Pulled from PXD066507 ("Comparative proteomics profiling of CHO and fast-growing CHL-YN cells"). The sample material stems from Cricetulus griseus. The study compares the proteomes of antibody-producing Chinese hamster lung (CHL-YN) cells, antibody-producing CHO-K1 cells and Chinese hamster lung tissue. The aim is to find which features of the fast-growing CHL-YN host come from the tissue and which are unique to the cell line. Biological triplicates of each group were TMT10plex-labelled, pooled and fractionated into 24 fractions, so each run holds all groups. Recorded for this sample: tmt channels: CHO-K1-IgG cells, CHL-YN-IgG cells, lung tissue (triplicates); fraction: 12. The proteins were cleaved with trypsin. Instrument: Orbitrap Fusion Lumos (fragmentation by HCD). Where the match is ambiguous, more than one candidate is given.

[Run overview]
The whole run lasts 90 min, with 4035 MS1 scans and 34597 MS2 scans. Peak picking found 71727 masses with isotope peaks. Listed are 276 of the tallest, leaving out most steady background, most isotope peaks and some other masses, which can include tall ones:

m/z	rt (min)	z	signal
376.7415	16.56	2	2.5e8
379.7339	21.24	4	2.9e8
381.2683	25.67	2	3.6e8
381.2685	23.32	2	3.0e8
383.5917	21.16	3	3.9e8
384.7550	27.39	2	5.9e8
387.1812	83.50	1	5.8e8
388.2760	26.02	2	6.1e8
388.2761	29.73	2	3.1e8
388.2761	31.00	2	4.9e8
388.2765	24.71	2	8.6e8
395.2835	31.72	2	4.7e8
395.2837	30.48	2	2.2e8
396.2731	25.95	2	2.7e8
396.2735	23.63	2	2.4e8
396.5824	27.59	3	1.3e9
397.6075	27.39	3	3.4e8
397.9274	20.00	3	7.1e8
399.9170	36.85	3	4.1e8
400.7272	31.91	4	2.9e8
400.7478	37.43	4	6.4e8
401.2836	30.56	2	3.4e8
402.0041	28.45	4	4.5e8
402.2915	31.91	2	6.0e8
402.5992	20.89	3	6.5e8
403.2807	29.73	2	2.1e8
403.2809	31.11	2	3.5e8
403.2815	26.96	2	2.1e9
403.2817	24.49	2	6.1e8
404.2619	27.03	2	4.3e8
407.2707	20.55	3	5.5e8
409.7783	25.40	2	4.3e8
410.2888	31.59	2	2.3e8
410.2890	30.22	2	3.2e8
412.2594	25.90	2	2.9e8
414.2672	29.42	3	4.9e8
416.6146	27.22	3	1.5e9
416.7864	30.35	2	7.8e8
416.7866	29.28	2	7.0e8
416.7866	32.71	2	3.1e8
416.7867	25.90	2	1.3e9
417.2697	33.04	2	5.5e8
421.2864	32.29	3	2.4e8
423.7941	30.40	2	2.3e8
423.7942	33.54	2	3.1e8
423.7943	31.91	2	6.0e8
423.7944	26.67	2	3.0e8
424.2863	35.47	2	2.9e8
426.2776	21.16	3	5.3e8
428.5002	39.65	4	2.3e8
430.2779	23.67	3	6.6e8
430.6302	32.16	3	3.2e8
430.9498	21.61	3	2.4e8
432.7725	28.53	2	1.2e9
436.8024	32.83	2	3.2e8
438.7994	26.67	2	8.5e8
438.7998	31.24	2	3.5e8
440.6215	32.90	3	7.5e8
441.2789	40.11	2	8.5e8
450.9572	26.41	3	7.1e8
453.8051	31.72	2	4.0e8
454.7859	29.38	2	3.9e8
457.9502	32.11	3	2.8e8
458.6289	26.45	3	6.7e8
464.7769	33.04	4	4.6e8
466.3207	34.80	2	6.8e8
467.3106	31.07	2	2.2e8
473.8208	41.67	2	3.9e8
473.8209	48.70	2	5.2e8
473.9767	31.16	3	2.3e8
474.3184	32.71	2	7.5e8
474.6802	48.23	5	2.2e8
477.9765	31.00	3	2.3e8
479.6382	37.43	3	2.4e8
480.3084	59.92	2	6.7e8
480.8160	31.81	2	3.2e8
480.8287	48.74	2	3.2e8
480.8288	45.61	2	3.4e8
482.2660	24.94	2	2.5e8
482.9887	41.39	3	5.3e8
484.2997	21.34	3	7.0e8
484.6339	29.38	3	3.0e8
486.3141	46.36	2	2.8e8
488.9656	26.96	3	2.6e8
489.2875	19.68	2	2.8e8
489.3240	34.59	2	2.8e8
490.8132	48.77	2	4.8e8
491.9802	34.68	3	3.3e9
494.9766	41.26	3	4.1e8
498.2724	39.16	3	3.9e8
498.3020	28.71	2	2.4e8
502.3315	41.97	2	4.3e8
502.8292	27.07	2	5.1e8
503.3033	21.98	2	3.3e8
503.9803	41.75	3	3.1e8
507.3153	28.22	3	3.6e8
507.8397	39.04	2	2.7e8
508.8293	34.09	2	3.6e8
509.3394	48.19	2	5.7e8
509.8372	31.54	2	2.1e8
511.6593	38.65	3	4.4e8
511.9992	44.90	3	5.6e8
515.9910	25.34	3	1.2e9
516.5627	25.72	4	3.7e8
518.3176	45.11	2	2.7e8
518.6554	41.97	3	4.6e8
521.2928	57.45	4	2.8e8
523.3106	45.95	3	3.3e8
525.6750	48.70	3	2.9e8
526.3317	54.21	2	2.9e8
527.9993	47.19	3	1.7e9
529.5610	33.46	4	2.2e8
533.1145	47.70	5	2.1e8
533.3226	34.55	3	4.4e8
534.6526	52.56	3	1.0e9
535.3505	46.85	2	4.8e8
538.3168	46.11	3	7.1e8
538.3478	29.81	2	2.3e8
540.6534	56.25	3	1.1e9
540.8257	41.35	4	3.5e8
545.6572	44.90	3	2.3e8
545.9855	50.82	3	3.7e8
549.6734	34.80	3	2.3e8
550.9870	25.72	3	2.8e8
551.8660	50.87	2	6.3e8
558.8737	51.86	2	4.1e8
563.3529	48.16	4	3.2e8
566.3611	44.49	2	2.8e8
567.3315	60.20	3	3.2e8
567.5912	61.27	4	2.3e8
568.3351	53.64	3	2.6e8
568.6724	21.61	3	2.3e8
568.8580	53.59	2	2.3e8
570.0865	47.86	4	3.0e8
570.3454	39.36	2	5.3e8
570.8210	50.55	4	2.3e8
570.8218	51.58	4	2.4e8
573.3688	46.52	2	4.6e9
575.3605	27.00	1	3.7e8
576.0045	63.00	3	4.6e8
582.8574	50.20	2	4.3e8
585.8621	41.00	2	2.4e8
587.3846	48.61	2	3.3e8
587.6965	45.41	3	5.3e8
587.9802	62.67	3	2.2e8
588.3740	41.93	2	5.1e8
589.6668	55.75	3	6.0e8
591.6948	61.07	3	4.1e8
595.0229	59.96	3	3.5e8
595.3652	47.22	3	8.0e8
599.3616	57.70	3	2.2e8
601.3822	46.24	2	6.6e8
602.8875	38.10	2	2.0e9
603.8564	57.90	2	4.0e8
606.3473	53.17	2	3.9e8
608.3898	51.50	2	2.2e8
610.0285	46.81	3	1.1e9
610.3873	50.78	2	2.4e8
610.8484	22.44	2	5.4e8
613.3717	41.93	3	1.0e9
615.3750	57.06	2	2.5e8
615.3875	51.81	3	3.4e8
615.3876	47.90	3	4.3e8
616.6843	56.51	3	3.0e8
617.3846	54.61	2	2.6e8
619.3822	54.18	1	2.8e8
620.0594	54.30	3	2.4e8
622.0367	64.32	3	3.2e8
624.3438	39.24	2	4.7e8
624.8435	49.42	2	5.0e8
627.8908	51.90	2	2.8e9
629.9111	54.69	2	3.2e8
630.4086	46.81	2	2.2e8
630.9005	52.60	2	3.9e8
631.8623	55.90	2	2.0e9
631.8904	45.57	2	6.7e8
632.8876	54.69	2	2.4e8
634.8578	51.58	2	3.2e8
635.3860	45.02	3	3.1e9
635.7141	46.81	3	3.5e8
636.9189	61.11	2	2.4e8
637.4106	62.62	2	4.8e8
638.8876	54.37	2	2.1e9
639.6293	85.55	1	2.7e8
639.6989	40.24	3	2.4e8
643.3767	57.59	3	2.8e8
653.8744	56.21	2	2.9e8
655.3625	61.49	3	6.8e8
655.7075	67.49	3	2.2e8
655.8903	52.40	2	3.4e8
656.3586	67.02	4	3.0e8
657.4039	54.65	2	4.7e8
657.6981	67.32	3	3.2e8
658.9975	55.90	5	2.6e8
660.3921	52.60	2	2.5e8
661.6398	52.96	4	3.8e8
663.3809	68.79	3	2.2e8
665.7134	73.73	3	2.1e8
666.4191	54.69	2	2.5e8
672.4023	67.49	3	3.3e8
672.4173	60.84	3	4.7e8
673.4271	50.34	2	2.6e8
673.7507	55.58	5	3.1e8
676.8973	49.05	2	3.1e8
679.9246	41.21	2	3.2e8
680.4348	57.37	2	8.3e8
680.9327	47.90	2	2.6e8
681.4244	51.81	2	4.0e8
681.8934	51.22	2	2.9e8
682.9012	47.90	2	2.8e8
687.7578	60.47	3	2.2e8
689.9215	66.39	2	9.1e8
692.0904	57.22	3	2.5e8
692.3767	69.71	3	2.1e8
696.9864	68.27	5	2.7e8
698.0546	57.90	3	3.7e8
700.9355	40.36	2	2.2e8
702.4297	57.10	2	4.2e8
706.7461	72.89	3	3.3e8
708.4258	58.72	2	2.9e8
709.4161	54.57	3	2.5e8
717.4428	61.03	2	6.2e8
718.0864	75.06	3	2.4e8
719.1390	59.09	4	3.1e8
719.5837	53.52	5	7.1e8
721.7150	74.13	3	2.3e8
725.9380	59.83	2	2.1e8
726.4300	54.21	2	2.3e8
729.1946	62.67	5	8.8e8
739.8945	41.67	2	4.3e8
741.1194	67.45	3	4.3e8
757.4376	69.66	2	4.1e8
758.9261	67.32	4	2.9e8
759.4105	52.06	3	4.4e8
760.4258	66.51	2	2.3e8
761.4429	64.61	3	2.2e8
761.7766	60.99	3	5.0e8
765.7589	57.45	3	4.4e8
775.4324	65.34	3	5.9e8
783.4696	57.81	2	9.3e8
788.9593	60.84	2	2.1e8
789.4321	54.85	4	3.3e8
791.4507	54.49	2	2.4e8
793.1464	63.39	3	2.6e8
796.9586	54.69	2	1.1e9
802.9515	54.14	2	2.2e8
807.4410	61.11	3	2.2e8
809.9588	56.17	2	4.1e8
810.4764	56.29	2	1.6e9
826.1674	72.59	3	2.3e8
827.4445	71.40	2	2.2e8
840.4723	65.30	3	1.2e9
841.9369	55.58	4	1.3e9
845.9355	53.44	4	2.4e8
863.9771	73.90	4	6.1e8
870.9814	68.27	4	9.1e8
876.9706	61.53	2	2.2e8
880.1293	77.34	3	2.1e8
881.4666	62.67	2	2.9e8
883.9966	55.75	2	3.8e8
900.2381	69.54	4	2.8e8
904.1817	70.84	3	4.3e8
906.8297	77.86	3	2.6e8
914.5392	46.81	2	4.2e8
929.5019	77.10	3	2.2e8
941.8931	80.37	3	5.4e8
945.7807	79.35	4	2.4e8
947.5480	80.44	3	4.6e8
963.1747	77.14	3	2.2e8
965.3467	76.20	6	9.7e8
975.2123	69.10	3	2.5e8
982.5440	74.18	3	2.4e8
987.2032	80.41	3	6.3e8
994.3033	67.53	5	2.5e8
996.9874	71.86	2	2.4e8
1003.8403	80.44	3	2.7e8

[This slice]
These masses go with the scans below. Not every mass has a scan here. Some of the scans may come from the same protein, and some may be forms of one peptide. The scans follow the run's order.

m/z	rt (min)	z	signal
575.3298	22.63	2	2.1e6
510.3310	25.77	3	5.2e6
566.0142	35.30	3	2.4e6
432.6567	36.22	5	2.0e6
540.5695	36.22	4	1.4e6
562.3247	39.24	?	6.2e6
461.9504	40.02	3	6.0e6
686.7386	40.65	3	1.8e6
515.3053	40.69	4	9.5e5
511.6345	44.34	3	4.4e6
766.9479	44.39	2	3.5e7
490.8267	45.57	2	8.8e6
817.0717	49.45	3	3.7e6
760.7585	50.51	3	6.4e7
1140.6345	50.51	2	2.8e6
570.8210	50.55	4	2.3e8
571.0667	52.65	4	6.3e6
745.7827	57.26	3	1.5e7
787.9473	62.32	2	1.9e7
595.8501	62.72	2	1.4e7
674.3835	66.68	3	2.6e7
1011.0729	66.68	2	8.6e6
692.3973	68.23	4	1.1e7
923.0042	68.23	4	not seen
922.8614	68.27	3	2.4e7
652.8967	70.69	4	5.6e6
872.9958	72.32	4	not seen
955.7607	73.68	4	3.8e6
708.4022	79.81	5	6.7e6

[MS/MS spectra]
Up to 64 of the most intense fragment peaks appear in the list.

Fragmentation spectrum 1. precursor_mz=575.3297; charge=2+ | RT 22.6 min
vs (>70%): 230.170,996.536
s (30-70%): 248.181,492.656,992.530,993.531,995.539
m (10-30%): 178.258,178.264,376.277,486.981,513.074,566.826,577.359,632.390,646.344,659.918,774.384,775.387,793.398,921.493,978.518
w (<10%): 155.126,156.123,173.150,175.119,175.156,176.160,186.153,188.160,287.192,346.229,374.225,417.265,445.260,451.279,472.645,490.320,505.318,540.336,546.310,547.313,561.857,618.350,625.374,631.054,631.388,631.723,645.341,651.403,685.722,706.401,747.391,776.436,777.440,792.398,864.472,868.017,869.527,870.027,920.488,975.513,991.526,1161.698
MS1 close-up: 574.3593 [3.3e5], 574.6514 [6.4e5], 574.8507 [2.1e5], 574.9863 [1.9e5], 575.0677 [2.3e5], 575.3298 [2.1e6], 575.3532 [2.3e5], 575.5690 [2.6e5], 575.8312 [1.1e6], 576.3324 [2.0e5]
Proposed peptides:
  (tmt)-GSAEAEK(tmt)	0.90
Identified fragments: 230.17 whole tag, 287.19 b1, 346.23 a2, 374.23 b2, 376.28 y1, 417.27 a3, 445.26 b3, 505.32 y2, 645.34 b5, 774.38 b6, 776.44 y5

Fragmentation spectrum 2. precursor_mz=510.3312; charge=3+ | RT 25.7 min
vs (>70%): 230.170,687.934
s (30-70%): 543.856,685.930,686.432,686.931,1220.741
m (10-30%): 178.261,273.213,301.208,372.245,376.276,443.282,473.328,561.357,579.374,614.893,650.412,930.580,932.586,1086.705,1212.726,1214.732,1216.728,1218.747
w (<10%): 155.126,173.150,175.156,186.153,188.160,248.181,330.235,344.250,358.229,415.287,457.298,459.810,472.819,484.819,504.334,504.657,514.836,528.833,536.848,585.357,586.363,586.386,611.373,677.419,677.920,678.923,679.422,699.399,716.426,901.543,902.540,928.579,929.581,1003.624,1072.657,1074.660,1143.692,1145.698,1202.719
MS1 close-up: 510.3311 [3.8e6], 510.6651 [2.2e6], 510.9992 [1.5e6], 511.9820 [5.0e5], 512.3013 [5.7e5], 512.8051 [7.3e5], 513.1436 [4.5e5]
Proposed peptides:
  (tmt)-AAAPAK(tmt)GQK(tmt)	0.99
Identified fragments: 230.17 whole tag, 273.21 a1, 301.21 b1, 344.25 a2, 372.25 b2, 376.28 y1, 415.29 a3, 443.28 b3, 459.81 y4²⁺, 484.82 b6²⁺, 504.33 y2, 504.66 prec-NH3³⁺, 543.86 y6²⁺, 561.36 y3, 579.37 y7²⁺, 611.37 b5, 614.89 y8²⁺, 1086.71 y6

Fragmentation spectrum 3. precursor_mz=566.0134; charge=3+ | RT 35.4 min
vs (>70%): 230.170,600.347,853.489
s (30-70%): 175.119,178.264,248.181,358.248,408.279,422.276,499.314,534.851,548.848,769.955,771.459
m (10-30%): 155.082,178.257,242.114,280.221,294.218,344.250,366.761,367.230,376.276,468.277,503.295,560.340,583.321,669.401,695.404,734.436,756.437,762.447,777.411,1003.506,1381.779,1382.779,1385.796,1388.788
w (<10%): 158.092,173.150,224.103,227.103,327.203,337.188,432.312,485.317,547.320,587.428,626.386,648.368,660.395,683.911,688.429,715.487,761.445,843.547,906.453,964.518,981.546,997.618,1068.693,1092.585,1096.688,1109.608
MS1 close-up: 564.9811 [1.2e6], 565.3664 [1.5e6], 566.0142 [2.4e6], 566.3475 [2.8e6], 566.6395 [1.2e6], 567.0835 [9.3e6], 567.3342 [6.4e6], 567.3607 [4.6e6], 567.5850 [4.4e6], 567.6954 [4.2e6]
Proposed peptides:
  (tmt)-K(tmt)QQPGVPGSLAR	0.99
Identified fragments: 155.08 int(PG), 158.09 y1-NH3, 175.12 y1, 224.10 int(PGS-H2O), 230.17 whole tag, 242.11 int(PGS), 294.22 b1²⁺, 358.25 b2²⁺, 422.28 b3²⁺, 499.31 b5²⁺, 503.30 y5, 548.85 b6²⁺, 560.34 prec-NH3³⁺, 583.32 y6-NH3, 587.43 b1, 600.35 y6, 660.40 b9-H2O²⁺, 669.40 b9²⁺, 715.49 b2, 756.44 y8, 843.55 b3, 853.49 y9, 964.52 y10-NH3, 981.55 y10, 997.62 b5, 1068.69 a6, 1092.59 y11-NH3, 1096.69 b6, 1109.61 y11

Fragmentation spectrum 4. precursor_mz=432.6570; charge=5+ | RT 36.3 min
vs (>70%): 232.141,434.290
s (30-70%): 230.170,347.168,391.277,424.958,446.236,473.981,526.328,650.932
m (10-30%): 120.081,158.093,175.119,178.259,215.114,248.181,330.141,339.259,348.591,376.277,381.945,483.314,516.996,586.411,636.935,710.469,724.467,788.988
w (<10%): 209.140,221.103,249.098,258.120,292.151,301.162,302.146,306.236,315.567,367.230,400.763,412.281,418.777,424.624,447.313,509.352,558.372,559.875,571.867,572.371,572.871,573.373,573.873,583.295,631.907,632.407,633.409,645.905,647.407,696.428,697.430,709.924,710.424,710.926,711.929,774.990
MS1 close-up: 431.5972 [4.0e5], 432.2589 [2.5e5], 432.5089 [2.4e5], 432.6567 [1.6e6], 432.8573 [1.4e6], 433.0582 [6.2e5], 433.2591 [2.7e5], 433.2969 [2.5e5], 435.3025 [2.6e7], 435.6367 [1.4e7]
Proposed peptides:
  (tmt)-K(tmt)K(tmt)VQEFEHVN(deam)GR	0.99
Identified fragments: 120.08 immonium F, 158.09 y1-NH3, 175.12 y1, 215.11 y2-NH3, 230.17 whole tag, 232.14 y2, 292.15 y5²⁺, 315.57 b2³⁺, 330.14 y3-NH3, 347.17 y3, 348.59 b3³⁺, 391.28 b4³⁺, 434.29 b5³⁺, 446.24 y4, 483.31 b6³⁺, 526.33 b7³⁺, 583.30 y5, 586.41 b4²⁺, 650.93 b5²⁺, 724.47 b6²⁺, 788.99 b7²⁺

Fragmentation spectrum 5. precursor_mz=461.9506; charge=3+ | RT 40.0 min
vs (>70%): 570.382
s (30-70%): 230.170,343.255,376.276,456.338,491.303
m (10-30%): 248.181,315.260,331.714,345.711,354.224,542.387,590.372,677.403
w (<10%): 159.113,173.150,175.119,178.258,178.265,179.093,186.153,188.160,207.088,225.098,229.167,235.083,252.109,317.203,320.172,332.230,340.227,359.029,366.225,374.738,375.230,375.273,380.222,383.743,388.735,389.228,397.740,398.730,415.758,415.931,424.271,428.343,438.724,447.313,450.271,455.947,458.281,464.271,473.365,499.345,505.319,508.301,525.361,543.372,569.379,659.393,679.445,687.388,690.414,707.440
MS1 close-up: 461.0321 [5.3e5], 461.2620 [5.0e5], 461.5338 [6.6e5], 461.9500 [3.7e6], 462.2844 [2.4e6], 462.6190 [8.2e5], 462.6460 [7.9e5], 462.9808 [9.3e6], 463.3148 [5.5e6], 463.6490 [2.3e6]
Proposed peptides:
  (tmt)-ILNHSVDK(tmt)	0.99
Identified fragments: 207.09 int(HS-H2O), 225.10 int(HS), 230.17 whole tag, 252.11 int(NH), 315.26 a1, 343.26 b1, 345.71 b4-NH3²⁺, 354.22 b4²⁺, 376.28 y1, 388.74 b5-H2O²⁺, 389.23 b5-NH3²⁺, 397.74 b5²⁺, 398.73 y5-H2O²⁺, 428.34 a2, 455.95 prec-H2O³⁺, 456.34 b2, 491.30 y2, 542.39 a3, 570.38 b3, 590.37 y3, 659.39 y4-H2O, 677.40 y4, 679.45 a4, 690.41 b4-NH3, 707.44 b4

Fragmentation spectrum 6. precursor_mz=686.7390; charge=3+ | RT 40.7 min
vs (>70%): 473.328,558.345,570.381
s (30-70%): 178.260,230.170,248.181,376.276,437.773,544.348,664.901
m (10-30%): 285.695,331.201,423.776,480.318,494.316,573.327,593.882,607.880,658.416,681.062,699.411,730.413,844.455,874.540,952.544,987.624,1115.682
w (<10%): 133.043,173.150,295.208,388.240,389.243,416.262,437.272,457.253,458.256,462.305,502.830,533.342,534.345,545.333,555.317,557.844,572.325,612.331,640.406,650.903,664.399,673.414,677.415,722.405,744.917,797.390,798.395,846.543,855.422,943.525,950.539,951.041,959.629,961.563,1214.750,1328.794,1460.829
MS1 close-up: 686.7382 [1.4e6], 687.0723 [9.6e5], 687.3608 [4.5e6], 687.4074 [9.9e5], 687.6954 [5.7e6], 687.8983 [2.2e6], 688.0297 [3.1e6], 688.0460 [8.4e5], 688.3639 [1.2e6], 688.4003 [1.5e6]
Proposed peptides:
  (tmt)-GK(tmt)TEIQVNC(cam)PPK(tmt)	0.98
Identified fragments: 133.04 immonium C(cam), 230.17 whole tag, 285.70 y3²⁺, 376.28 y1, 437.77 b4²⁺, 473.33 y2, 494.32 b5²⁺, 558.35 b6²⁺, 570.38 y3, 607.88 b7²⁺, 664.90 b8²⁺, 681.06 prec-NH3³⁺, 730.41 y4, 744.92 b9²⁺, 844.46 y5, 846.54 a4, 874.54 b4, 943.53 y6, 959.63 a5, 987.62 b5, 1115.68 b6, 1214.75 b7, 1328.79 b8
Likely co-fragmented peptide: (tmt)-GGGGPGGEQETQELASK(tmt) [z=3] - 458.26 b4, 534.35 y3, 612.33 b6, 798.40 b8

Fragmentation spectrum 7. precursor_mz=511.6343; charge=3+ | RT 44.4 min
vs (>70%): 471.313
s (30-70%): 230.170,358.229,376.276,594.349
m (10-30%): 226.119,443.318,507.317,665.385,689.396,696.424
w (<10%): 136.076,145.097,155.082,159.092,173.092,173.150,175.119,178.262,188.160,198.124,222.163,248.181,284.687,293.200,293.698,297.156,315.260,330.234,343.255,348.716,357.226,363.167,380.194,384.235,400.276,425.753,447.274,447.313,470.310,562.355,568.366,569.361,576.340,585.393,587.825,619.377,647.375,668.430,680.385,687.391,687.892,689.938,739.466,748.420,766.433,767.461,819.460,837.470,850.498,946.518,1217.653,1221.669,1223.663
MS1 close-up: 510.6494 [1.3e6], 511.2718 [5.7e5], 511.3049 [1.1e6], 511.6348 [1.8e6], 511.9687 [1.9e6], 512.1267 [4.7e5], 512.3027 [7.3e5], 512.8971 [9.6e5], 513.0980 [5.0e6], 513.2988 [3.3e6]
Proposed peptides:
  (tmt)-QIPQATASMK(tmt)	0.99
Identified fragments: 145.10 int(AT-CO), 155.08 int(AT-H2O), 173.09 int(AT), 198.12 int(PQ-CO), 226.12 int(PQ), 230.17 whole tag, 297.16 int(PQA), 330.23 a1, 358.23 b1, 376.28 y1, 443.32 a2, 471.31 b2, 507.32 y2, 568.37 b3, 576.34 y3-H2O, 594.35 y3, 647.38 y4-H2O, 665.39 y4, 668.43 a4, 696.42 b4, 739.47 a5, 748.42 y5-H2O, 766.43 y5, 767.46 b5, 819.46 y6-H2O, 837.47 y6, 850.50 b6-H2O

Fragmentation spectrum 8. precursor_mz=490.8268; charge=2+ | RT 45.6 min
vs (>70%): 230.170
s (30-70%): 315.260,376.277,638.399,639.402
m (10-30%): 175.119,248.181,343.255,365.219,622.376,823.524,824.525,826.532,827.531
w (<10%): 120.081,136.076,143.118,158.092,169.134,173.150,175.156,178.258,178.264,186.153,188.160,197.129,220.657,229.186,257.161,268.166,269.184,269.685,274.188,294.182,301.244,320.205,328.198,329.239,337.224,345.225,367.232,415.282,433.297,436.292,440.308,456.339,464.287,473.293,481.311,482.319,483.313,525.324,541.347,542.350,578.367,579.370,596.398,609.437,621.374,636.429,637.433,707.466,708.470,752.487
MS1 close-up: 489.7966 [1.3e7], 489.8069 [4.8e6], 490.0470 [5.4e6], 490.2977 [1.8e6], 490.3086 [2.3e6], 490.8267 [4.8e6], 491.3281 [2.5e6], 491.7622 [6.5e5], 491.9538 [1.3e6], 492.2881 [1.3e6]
Proposed peptides:
  (tmt)-IPPVAVR	0.99
Identified fragments: 158.09 y1-NH3, 175.12 y1, 230.17 whole tag, 257.16 y2-NH3, 268.17 int(PVA), 274.19 y2, 294.18 int(PPV), 315.26 a1, 328.20 y3-NH3, 343.26 b1, 345.23 y3, 365.22 int(PPVA), 367.23 int(PVAV), 440.31 b2, 464.29 int(PPVAV), 482.32 prec-NH3²⁺, 541.35 y5, 621.37 y6-NH3, 636.43 b4, 638.40 y6, 707.47 b5

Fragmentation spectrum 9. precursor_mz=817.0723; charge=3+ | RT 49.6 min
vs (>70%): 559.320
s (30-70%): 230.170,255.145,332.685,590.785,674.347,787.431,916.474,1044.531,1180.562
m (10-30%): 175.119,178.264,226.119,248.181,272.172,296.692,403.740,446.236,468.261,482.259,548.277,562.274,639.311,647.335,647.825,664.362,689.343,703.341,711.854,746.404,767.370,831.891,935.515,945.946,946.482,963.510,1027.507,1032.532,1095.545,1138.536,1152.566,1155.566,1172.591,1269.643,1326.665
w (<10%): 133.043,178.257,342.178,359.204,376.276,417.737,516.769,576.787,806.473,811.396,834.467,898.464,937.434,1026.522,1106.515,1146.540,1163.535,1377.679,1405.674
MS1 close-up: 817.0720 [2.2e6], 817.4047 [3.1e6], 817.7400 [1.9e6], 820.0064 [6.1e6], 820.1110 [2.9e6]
Proposed peptides:
  (tmt)-YRDVAEC(cam)GPQQELDLSSPR	0.99
Identified fragments: 133.04 immonium C(cam), 175.12 y1, 226.12 int(PQ), 230.17 whole tag, 255.15 y2-NH3, 272.17 y2, 332.69 b3²⁺, 342.18 y3-NH3, 359.20 y3, 417.74 b5²⁺, 446.24 y4, 482.26 b6²⁺, 559.32 y5, 562.27 b7²⁺, 590.79 b8²⁺, 639.31 b9²⁺, 647.34 b3-NH3, 664.36 b3, 674.35 y6, 703.34 b10²⁺, 746.40 b4-NH3, 767.37 b11²⁺, 787.43 y7, 806.47 a5, 811.40 prec-NH3³⁺, 831.89 b12²⁺, 834.47 b5, 898.46 y8-H2O, 916.47 y8, 935.52 a6, 937.43 b14-NH3²⁺, 945.95 b14²⁺, 946.48 b6-NH3, 963.51 b6, 1026.52 y9-H2O, 1027.51 y9-NH3, 1044.53 y9, 1106.52 b7-NH3, 1152.57 a8, 1155.57 y10-NH3, 1163.54 b8-NH3, 1172.59 y10, 1180.56 b8, 1269.64 y11, 1326.67 y12, 1377.68 a10, 1405.67 b10

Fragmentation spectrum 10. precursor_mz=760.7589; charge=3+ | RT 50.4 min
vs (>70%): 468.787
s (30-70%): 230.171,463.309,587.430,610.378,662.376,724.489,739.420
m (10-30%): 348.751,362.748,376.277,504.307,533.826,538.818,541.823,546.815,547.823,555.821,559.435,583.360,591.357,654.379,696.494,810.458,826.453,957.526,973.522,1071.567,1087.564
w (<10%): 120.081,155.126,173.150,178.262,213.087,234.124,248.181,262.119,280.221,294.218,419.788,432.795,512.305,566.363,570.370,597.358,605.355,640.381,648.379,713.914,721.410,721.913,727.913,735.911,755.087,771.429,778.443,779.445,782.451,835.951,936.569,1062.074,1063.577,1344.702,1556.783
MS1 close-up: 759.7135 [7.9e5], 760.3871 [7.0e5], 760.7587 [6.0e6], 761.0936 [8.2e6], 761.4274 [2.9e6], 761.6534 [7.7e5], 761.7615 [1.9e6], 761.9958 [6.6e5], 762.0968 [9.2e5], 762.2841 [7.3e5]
Proposed peptides:
  (tmt)-K(tmt)HPDSSVNFAEFSK(tmt)	0.45
  (tmt)-K(tmt)HPDASVNFSEFSK(tmt)	0.45
Different peptides fit this precursor.
Identified fragments under the best match: 120.08 immonium F, 213.09 int(PD), 230.17 whole tag, 234.12 int(NF-CO), 262.12 int(NF), 294.22 b1²⁺, 362.75 b2²⁺, 376.28 y1, 463.31 y2, 468.79 b4²⁺, 512.31 b5²⁺, 546.82 b6-H2O²⁺, 555.82 b6²⁺, 559.44 a1, 587.43 b1, 605.36 b7²⁺, 610.38 y3, 662.38 b8²⁺, 696.49 a2, 721.41 y4-H2O, 724.49 b2, 735.91 b9²⁺, 739.42 y4, 755.09 prec-NH3³⁺, 771.43 b10²⁺, 810.46 y5, 835.95 b11²⁺, 936.57 b4, 957.53 y6, 1071.57 y7, 1344.70 y10, 1556.78 y12

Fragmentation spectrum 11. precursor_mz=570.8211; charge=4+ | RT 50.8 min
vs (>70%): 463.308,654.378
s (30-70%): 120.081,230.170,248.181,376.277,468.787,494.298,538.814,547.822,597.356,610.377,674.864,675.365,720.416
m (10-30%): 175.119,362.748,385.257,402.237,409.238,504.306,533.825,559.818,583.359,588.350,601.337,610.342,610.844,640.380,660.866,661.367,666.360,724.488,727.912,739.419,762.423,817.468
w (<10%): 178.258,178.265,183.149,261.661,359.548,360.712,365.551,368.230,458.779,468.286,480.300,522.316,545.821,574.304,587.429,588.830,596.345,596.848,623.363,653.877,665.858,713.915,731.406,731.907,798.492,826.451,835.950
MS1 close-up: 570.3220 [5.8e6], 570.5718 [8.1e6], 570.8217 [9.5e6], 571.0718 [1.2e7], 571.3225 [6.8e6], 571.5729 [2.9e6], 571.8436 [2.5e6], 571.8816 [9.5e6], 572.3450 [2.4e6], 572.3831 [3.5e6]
Proposed peptides:
  (tmt)-K(tmt)HPDASVNFSEFSK(tmt)	0.99
Identified fragments: 120.08 immonium F, 230.17 whole tag, 362.75 b2²⁺, 365.55 b6³⁺, 376.28 y1, 463.31 y2, 468.79 b4²⁺, 504.31 b5²⁺, 538.81 b6-H2O²⁺, 547.82 b6²⁺, 587.43 b1, 588.35 b7-H2O²⁺, 597.36 b7²⁺, 610.38 y3, 654.38 b8²⁺, 724.49 b2, 727.91 b9²⁺, 739.42 y4, 762.42 b10-H2O²⁺, 826.45 y5, 835.95 b11²⁺

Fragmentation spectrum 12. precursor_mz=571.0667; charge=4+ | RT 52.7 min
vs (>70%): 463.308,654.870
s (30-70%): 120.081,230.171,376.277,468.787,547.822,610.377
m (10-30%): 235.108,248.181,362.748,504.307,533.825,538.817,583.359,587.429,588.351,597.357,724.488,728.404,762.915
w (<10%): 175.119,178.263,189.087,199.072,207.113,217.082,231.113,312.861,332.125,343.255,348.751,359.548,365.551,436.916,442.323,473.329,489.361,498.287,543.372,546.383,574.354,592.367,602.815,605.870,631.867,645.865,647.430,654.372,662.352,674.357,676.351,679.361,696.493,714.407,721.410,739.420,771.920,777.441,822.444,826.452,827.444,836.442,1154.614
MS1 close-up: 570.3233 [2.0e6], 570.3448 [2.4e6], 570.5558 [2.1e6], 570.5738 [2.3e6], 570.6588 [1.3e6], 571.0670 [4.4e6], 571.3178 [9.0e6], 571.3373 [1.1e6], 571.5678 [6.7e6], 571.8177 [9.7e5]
Against scan 11, the neutral mass is about 0.98 Da heavier. Recurring here: that scan's b6²⁺, b6³⁺, b7²⁺, y1, y2, y3, y4 and y5. Moved by the same mass, divided by the ion's charge: that scan's b8²⁺ to 654.87, b9²⁺ to 728.40, b11²⁺ to 836.44.
Proposed peptides:
  (tmt)-K(tmt)HPDASVN(deam)FSEFSK(tmt)	0.99
Identified fragments: 120.08 immonium F, 189.09 int(SE-CO), 199.07 int(SE-H2O), 207.11 int(FS-CO), 217.08 int(SE), 230.17 whole tag, 235.11 int(FS), 312.86 b4³⁺, 362.75 b2²⁺, 365.55 b6³⁺, 376.28 y1, 436.92 b8³⁺, 463.31 y2, 468.79 b4²⁺, 504.31 b5²⁺, 538.82 b6-H2O²⁺, 547.82 b6²⁺, 587.43 b1, 588.35 b7-H2O²⁺, 592.37 y3-H2O, 597.36 b7²⁺, 610.38 y3, 645.87 b8-H2O²⁺, 654.87 b8²⁺, 696.49 a2, 721.41 y4-H2O, 724.49 b2, 728.40 b9²⁺, 739.42 y4, 762.92 b10-H2O²⁺, 771.92 b10²⁺, 826.45 y5, 827.44 b11-H2O²⁺, 836.44 b11²⁺

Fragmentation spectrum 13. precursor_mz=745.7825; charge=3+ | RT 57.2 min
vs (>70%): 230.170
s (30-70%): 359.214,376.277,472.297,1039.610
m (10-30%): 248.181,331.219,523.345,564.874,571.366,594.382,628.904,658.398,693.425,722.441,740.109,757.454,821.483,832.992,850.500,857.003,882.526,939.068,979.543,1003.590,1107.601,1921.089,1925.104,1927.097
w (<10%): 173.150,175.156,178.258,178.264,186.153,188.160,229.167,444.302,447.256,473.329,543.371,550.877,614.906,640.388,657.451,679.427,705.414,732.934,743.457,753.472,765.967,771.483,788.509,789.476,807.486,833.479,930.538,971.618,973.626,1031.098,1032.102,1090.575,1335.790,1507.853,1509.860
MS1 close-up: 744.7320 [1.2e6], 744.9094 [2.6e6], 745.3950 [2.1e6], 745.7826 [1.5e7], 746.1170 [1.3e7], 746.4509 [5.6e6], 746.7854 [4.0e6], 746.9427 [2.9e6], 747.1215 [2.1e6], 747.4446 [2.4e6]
Proposed peptides:
  (tmt)-ELVSLK(tmt)QEQQAFK(tmt)	0.99
Identified fragments: 230.17 whole tag, 331.22 a1, 359.21 b1, 376.28 y1, 444.30 a2, 472.30 b2, 523.35 y2, 543.37 a3, 564.87 b6²⁺, 571.37 b3, 594.38 y3, 628.90 b7²⁺, 640.39 b4-H2O, 657.45 int(VSLK(tmt)), 658.40 b4, 693.43 b8²⁺, 705.41 y4-NH3, 722.44 y4, 732.93 y8²⁺, 740.11 prec-NH3³⁺, 753.47 b5-H2O, 757.45 b9²⁺, 771.48 b5, 789.48 y9²⁺, 821.48 b10²⁺, 832.99 y10²⁺, 833.48 y5-NH3, 850.50 y5, 857.00 b11²⁺, 882.53 y11²⁺, 930.54 b12²⁺, 939.07 y12²⁺, 979.54 y6, 1090.58 y7-NH3, 1107.60 y7

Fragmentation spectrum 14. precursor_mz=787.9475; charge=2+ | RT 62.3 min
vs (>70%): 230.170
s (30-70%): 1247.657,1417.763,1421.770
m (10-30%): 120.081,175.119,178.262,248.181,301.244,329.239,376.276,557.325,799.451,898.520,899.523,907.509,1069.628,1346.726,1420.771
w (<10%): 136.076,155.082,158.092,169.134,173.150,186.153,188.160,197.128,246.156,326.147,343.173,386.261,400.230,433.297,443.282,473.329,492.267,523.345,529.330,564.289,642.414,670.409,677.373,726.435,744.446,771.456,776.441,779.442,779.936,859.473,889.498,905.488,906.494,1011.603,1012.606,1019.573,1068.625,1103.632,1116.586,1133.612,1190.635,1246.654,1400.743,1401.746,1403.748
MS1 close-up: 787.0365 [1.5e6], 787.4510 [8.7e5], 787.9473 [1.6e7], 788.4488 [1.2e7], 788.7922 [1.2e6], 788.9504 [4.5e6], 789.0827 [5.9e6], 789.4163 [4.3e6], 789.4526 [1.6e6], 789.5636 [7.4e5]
Proposed peptides:
  (tmt)-VGGNIEVLGFNAR	0.99
Identified fragments: 120.08 immonium F, 158.09 y1-NH3, 175.12 y1, 230.17 whole tag, 246.16 y2, 301.24 a1, 329.24 b1, 343.17 y3-NH3, 386.26 b2, 443.28 b3, 529.33 a4, 557.33 b4, 564.29 y5, 642.41 a5, 670.41 b5, 677.37 y6, 771.46 a6, 776.44 y7, 799.45 b6, 898.52 b7, 899.52 b7 isotope, 905.49 y8, 1011.60 b8, 1068.63 b9, 1246.65 y12

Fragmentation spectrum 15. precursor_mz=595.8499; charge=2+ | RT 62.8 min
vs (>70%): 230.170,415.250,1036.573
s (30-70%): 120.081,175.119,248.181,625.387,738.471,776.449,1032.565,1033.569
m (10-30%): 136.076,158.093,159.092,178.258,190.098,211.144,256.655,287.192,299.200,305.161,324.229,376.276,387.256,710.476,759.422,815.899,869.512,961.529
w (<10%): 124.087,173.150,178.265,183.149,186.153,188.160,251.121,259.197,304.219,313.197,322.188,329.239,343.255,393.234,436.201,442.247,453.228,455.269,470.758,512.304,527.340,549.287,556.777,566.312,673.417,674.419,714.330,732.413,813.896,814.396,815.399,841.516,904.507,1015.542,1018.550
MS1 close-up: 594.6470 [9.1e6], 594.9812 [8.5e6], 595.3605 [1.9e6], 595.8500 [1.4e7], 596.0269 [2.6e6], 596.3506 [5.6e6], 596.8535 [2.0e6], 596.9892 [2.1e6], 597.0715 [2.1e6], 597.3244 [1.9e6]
Proposed peptides:
  (tmt)-GQPLLMFR	0.99
Identified fragments: 120.08 immonium F, 158.09 y1-NH3, 175.12 y1, 183.15 int(PL-CO), 211.14 int(PL), 230.17 whole tag, 259.20 a1, 287.19 b1, 305.16 y2-NH3, 322.19 y2, 324.23 int(PLL), 387.26 a2, 415.25 b2, 436.20 y3-NH3, 453.23 y3, 455.27 int(PLLM), 512.30 b3, 549.29 y4-NH3, 566.31 y4, 625.39 b4, 710.48 a5, 738.47 b5, 759.42 y6-NH3, 776.45 y6, 841.52 a6, 869.51 b6, 904.51 y7

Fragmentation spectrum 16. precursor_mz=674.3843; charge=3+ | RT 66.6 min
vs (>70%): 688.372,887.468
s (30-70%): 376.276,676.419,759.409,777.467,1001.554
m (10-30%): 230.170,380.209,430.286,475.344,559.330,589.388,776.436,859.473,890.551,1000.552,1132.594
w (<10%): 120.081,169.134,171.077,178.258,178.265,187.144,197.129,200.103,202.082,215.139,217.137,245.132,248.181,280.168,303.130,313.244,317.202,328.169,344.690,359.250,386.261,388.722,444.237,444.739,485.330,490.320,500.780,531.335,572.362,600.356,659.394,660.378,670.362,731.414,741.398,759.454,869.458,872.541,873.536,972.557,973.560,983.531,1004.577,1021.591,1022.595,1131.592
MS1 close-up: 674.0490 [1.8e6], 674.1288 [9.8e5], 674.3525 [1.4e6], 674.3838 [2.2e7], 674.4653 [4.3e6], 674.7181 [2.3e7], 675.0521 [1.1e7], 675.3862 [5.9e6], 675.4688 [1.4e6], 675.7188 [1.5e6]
Proposed peptides:
  (tmt)-SLEEAQLMLTSNVK(tmt)	0.99
Identified fragments: 187.14 int(LT-CO), 197.13 int(LT-H2O), 200.10 int(AQ), 202.08 int(SN), 215.14 int(LT), 217.14 int(LM-CO), 230.17 whole tag, 245.13 int(LM), 303.13 int(TSN), 317.20 b1, 359.25 y1-NH3, 376.28 y1, 430.29 b2, 475.34 y2, 531.34 a3, 559.33 b3, 572.36 y3-NH3, 589.39 y3, 659.39 y4-NH3, 660.38 a4, 670.36 b4-H2O, 676.42 y4, 688.37 b4, 731.41 a5, 741.40 b5-H2O, 759.41 b5, 759.45 y5-H2O, 777.47 y5, 859.47 a6, 869.46 b6-H2O, 872.54 y6-H2O, 887.47 b6, 890.55 y6, 972.56 a7, 973.56 a7 isotope, 983.53 b7-NH3, 1000.55 b7, 1001.55 b7 isotope, 1021.59 y7, 1022.60 y7 isotope, 1131.59 b8

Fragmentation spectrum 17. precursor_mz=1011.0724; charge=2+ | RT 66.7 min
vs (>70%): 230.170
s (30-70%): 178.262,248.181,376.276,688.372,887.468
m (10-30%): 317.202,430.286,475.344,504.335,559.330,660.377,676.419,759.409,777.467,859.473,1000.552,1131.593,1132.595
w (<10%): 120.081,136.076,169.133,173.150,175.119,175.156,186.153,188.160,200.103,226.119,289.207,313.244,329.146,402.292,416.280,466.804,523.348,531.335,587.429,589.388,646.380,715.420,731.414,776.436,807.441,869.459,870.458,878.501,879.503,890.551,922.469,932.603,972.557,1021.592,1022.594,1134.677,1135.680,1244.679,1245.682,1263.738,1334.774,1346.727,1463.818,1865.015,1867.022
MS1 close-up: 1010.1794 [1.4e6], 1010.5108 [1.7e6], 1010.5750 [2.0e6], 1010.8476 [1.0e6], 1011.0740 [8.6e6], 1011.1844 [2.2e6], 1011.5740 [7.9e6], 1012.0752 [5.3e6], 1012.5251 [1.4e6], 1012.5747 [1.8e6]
Same neutral mass as scan 16, at another charge and at about the same time. Recurring here: scan 16's b8, y1, y2, y3, y4, y5, y6 and y7.
Proposed peptides:
  (tmt)-SLEEAQLMLTSNVK(tmt)	0.99
Identified fragments: 200.10 int(AQ), 230.17 whole tag, 289.21 a1, 317.20 b1, 329.15 int(EAQ), 376.28 y1, 402.29 a2, 430.29 b2, 475.34 y2, 531.34 a3, 559.33 b3, 589.39 y3, 660.38 a4, 676.42 y4, 688.37 b4, 731.41 a5, 759.41 b5, 777.47 y5, 859.47 a6, 869.46 b6-H2O, 870.46 b6-H2O isotope, 887.47 b6, 890.55 y6, 972.56 a7, 1000.55 b7, 1021.59 y7, 1022.59 y7 isotope, 1131.59 b8, 1132.60 b8 isotope, 1134.68 y8, 1135.68 y8 isotope, 1244.68 b9, 1245.68 b9 isotope

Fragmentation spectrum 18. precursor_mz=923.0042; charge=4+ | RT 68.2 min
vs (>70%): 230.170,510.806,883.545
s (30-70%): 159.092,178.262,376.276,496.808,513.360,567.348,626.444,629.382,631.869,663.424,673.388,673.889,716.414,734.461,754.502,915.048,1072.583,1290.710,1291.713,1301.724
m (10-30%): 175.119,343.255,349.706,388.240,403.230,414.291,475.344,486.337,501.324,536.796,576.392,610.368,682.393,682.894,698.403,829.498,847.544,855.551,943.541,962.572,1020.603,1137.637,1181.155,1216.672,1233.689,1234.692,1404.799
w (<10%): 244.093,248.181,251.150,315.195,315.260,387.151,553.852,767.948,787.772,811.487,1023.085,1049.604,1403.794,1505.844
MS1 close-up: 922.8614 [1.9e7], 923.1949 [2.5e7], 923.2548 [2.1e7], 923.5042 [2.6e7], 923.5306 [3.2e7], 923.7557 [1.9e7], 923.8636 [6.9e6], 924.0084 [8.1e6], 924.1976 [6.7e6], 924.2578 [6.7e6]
Proposed peptides:
  (tmt)-SQEYEQRLAVLQEHLETLGPSSDLASTVK(tmt) via the M+2 peak	0.85
  none of these	0.15
Identified fragments: 230.17 whole tag, 376.28 y1, 475.34 y2, 576.39 y3, 663.42 y4, 734.46 y5, 847.54 y6, 962.57 y7, 1049.60 y8, 1216.67 y10-NH3, 1233.69 y10, 1234.69 y10 isotope, 1290.71 y11, 1291.71 y11 isotope, 1403.79 y12, 1404.80 y12 isotope

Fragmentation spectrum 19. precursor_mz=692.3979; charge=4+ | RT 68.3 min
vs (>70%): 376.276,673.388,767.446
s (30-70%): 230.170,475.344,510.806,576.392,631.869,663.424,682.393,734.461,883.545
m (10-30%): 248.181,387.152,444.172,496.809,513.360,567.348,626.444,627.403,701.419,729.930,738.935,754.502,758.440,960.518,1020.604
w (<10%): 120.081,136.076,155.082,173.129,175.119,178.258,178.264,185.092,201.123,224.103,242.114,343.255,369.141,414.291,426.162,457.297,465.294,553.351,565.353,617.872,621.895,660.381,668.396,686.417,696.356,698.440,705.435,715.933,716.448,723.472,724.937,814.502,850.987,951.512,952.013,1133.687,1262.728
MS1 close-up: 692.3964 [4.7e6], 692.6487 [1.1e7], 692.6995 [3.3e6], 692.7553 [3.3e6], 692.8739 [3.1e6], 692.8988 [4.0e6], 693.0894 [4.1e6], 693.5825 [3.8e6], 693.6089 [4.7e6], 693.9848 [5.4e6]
Proposed peptides:
  (tmt)-LAVLQEHLETLGPSSDLASTVK(tmt)	0.99
Identified fragments: 155.08 int(GP), 173.13 int(TV-CO), 185.09 int(PS), 201.12 int(TV), 224.10 int(GPS-H2O), 230.17 whole tag, 242.11 int(GPS), 343.26 b1, 376.28 y1, 387.15 int(PSSD), 414.29 b2, 475.34 y2, 510.81 b7²⁺, 513.36 b3, 567.35 b8²⁺, 576.39 y3, 626.44 b4, 631.87 b9²⁺, 663.42 y4, 673.39 b10-H2O²⁺, 682.39 b10²⁺, 716.45 y5-H2O, 729.93 b11-H2O²⁺, 734.46 y5, 738.94 b11²⁺, 754.50 b5, 758.44 b12-H2O²⁺, 767.45 b12²⁺, 883.55 b6, 951.51 b16-H2O²⁺, 952.01 b16-NH3²⁺, 960.52 b16²⁺, 1020.60 b7, 1133.69 b8, 1262.73 b9

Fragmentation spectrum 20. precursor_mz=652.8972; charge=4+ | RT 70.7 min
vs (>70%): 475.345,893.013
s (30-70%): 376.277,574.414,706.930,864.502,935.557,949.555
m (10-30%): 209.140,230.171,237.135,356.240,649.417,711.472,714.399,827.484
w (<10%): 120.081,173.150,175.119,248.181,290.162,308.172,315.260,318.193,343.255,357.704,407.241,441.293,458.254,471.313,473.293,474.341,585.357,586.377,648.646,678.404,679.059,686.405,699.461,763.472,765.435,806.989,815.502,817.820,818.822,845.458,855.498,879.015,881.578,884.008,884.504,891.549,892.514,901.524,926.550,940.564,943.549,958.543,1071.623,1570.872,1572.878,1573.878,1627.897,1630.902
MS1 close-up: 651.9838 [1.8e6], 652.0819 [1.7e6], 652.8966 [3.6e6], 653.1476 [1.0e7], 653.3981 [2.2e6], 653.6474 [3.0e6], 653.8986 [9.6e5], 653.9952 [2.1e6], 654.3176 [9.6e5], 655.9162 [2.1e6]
Proposed peptides:
  (tmt)-LQNEILK(tmt)DLSDGIHVVK(tmt)	0.99
Identified fragments: 209.14 int(HV-CO), 230.17 whole tag, 237.14 int(HV), 308.17 int(GIH), 315.26 a1, 343.26 b1, 356.24 y4²⁺, 376.28 y1, 407.24 int(GIHV), 441.29 y6²⁺, 471.31 b2, 473.29 int(K(tmt)D), 475.35 y2, 574.41 y3, 585.36 b3, 586.38 int(LK(tmt)D), 648.65 prec-NH3⁴⁺, 649.42 b7²⁺, 679.06 b14³⁺, 686.41 a4, 699.46 int(ILK(tmt)D), 706.93 b8²⁺, 711.47 y4, 714.40 b4, 763.47 b9²⁺, 806.99 b10²⁺, 827.48 b5, 855.50 b11-H2O²⁺, 864.50 b11²⁺, 881.58 y6, 884.01 b12-H2O²⁺, 884.50 b12-NH3²⁺, 891.55 y12²⁺, 893.01 b12²⁺, 940.56 b6, 949.56 b13²⁺

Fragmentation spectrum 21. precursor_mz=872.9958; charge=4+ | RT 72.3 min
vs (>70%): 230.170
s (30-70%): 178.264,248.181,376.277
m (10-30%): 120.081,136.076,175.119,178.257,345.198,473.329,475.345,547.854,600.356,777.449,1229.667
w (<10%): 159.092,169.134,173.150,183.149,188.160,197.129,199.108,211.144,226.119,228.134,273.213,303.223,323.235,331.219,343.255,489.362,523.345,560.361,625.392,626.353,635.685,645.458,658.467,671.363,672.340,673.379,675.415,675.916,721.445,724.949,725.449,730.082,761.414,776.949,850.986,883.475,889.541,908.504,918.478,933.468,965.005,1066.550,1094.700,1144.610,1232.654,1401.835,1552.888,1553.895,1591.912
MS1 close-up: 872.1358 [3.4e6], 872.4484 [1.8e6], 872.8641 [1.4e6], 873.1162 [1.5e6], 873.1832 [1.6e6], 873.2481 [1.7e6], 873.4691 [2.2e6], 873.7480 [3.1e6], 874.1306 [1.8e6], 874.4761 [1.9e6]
Proposed peptides:
  (tmt)-AK(tmt)PPLEPGTVLYEAELSQFAEDIRK(tmt)	0.90
Identified fragments: 120.08 immonium F, 136.08 immonium Y, 230.17 whole tag, 273.21 a1, 323.24 y3²⁺, 376.28 y1, 547.85 b6²⁺, 645.46 y3, 658.47 b2, 675.42 b9²⁺, 724.95 b10²⁺, 725.45 b10²⁺ isotope, 889.54 y5, 1094.70 b6

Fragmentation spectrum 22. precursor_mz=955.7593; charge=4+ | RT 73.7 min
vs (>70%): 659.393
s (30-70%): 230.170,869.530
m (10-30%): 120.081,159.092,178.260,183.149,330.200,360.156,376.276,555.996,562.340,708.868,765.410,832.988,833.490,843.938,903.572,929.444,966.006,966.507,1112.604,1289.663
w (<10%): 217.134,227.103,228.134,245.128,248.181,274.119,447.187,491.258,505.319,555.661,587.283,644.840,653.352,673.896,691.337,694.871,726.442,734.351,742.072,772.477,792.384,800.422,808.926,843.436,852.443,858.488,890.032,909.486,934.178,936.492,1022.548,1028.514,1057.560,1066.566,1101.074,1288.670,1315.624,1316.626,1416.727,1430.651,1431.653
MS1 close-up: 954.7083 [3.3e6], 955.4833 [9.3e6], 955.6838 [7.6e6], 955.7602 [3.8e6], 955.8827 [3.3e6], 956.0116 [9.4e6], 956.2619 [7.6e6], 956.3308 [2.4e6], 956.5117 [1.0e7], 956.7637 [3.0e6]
Proposed peptides:
  (tmt)-RLETEASSGQQLSSLNLSSPFDLNFPLPGEK(tmt)	0.90
Identified fragments: 120.08 immonium F, 217.13 int(PF-CO), 228.13 int(LN), 230.17 whole tag, 245.13 int(PF), 330.20 y4²⁺, 360.16 int(PFD), 376.28 y1, 447.19 int(SPFD), 505.32 y2, 562.34 y3, 587.28 int(PFDLN), 644.84 b10²⁺, 659.39 y4, 708.87 b11²⁺, 734.35 int(PFDLNF), 765.41 b12²⁺, 772.48 y5, 808.93 b13²⁺, 843.44 b14-H2O²⁺, 843.94 b14-H2O²⁺ isotope, 852.44 b14²⁺, 858.49 b5, 869.53 y6, 966.01 b16²⁺, 966.51 b16²⁺ isotope, 1022.55 b17²⁺, 1057.56 b18-NH3²⁺, 1101.07 b19-NH3²⁺, 1288.67 b10, 1289.66 b10 isotope, 1416.73 b11

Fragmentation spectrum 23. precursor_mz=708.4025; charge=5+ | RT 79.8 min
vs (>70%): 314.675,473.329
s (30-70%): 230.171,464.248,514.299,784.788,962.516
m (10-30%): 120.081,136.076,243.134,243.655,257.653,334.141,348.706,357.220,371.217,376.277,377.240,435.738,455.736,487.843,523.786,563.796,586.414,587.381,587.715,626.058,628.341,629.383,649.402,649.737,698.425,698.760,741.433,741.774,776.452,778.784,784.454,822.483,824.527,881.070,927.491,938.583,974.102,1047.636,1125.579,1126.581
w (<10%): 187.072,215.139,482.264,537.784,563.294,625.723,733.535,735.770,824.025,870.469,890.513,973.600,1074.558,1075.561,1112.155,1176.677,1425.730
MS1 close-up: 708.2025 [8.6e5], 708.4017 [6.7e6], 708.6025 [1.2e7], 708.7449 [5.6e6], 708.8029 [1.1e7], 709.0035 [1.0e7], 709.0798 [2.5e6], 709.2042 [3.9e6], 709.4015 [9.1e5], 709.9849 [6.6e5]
Proposed peptides:
  (tmt)-FHNLEGFLEEFADIAK(tmt)EDQIK(tmt)K(tmt)	0.99
Identified fragments: 120.08 immonium F, 187.07 int(EG), 215.14 int(LE-CO), 230.17 whole tag, 243.13 int(LE), 257.65 b2²⁺, 314.68 b3²⁺, 334.14 int(EGF), 371.22 b4²⁺, 376.28 y1, 377.24 b1, 435.74 b5²⁺, 455.74 b6-NH3²⁺, 464.25 b6²⁺, 487.84 y4²⁺, 514.30 b2, 537.78 b7²⁺, 587.38 y9³⁺, 587.72 y9³⁺ isotope, 625.72 y10³⁺, 626.06 y10³⁺ isotope, 628.34 b3, 649.40 y11³⁺, 649.74 y11³⁺ isotope, 698.43 y12³⁺, 698.76 y12³⁺ isotope, 733.54 y2, 741.43 b4, 784.45 y14³⁺, 824.03 y8²⁺, 824.53 y8²⁺ isotope, 870.47 b5, 927.49 b6, 973.60 y11²⁺, 974.10 y11²⁺ isotope, 1074.56 b7, 1075.56 b7 isotope
Likely co-fragmented peptide: (tmt)-QLSAFGEYVAEILPK(tmt) [z=3] - 473.33 y2, 586.41 y3, 629.38 b4, 776.45 b5, 962.52 b7, 1125.58 b8

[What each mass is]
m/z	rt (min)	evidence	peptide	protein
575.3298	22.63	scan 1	(tmt)-GSAEAEK(tmt)	Chd4
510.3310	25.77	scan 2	(tmt)-AAAPAK(tmt)GQK(tmt)	Rpl14
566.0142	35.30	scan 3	(tmt)-K(tmt)QQPGVPGSLAR	Niban1
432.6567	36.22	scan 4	(tmt)-K(tmt)K(tmt)VQEFEHVN(deam)GR	Chd4
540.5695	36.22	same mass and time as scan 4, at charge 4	(tmt)-K(tmt)K(tmt)VQEFEHVN(deam)GR	Chd4
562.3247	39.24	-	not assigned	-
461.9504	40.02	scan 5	(tmt)-ILNHSVDK(tmt)	Chd4
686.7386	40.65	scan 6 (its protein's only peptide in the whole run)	(tmt)-GK(tmt)TEIQVNC(cam)PPK(tmt)	Synaptophysin like 1 (A0A8C2MJ11) (rests on one peptide)
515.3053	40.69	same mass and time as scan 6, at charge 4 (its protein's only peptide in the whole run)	(tmt)-GK(tmt)TEIQVNC(cam)PPK(tmt)	Synaptophysin like 1 (A0A8C2MJ11) (rests on one peptide)
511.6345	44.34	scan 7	(tmt)-QIPQATASMK(tmt)	Phgdh
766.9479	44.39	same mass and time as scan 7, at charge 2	(tmt)-QIPQATASMK(tmt)	Phgdh
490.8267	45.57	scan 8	(tmt)-IPPVAVR	Chd4
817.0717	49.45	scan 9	(tmt)-YRDVAEC(cam)GPQQELDLSSPR	Mcmbp
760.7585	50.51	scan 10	(tmt)-K(tmt)HPDSSVNFAEFSK(tmt) (only a guess)	-
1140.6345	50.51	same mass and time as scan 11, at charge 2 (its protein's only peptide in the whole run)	(tmt)-K(tmt)HPDASVNFSEFSK(tmt)	Hmgb1 (rests on one peptide)
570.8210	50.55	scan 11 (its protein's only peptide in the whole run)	(tmt)-K(tmt)HPDASVNFSEFSK(tmt)	Hmgb1 (rests on one peptide)
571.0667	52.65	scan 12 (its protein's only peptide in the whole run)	(tmt)-K(tmt)HPDASVN(deam)FSEFSK(tmt)	Hmgb1 (rests on one peptide)
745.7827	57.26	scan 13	(tmt)-ELVSLK(tmt)QEQQAFK(tmt)	Ckap4
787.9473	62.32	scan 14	(tmt)-VGGNIEVLGFNAR	Chd4
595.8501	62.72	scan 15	(tmt)-GQPLLMFR	Phgdh
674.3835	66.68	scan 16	(tmt)-SLEEAQLMLTSNVK(tmt)	Ckap4
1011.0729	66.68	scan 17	(tmt)-SLEEAQLMLTSNVK(tmt)	Ckap4
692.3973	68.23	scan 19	(tmt)-LAVLQEHLETLGPSSDLASTVK(tmt)	a variant or close relative of Ckap4
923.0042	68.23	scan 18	(tmt)-SQEYEQRLAVLQEHLETLGPSSDLASTVK(tmt) via the M+2 peak	a variant or close relative of Ckap4
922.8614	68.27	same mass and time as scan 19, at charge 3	(tmt)-LAVLQEHLETLGPSSDLASTVK(tmt)	a variant or close relative of Ckap4
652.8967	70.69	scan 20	(tmt)-LQNEILK(tmt)DLSDGIHVVK(tmt)	Ckap4
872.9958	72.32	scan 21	(tmt)-AK(tmt)PPLEPGTVLYEAELSQFAEDIRK(tmt)	Niban1
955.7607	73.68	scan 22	(tmt)-RLETEASSGQQLSSLNLSSPFDLNFPLPGEK(tmt)	Mcmbp
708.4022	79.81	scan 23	(tmt)-FHNLEGFLEEFADIAK(tmt)EDQIK(tmt)K(tmt)	Chd4

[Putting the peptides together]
- Scans 1, 4, 5, 8, 14 and 23: 6 peptides of Chromodomain-helicase-DNA-binding protein 4 (Chd4, A0A9J7GE95). These scans cover residues 627-634, 924-945, 1435-1447, 1532-1543, 1679-1685 and 1920-1926 of its 1954 residues.
- Scans 3 and 21: 2 peptides of Niban apoptosis regulator 1 (Niban1, G3H9S0). These scans cover residues 61-85 and 620-631 of its 930 residues.
- Scans 7 and 15: 2 peptides of D-3-phosphoglycerate dehydrogenase (Phgdh, G3HP75). These scans cover residues 120-129 and 462-469 of its 533 residues.
- Scans 9 and 22: 2 peptides of Mini-chromosome maintenance complex-binding protein (Mcmbp, A0A8C2QEH9). These scans cover residues 102-120 and 205-235 of its 642 residues.
- Scans 13, 16, 17, 18, 19 and 20: 5 peptides of Cytoskeleton-associated protein 4 isoform X2 (Ckap4, A0A9J7F639) or of its close relatives.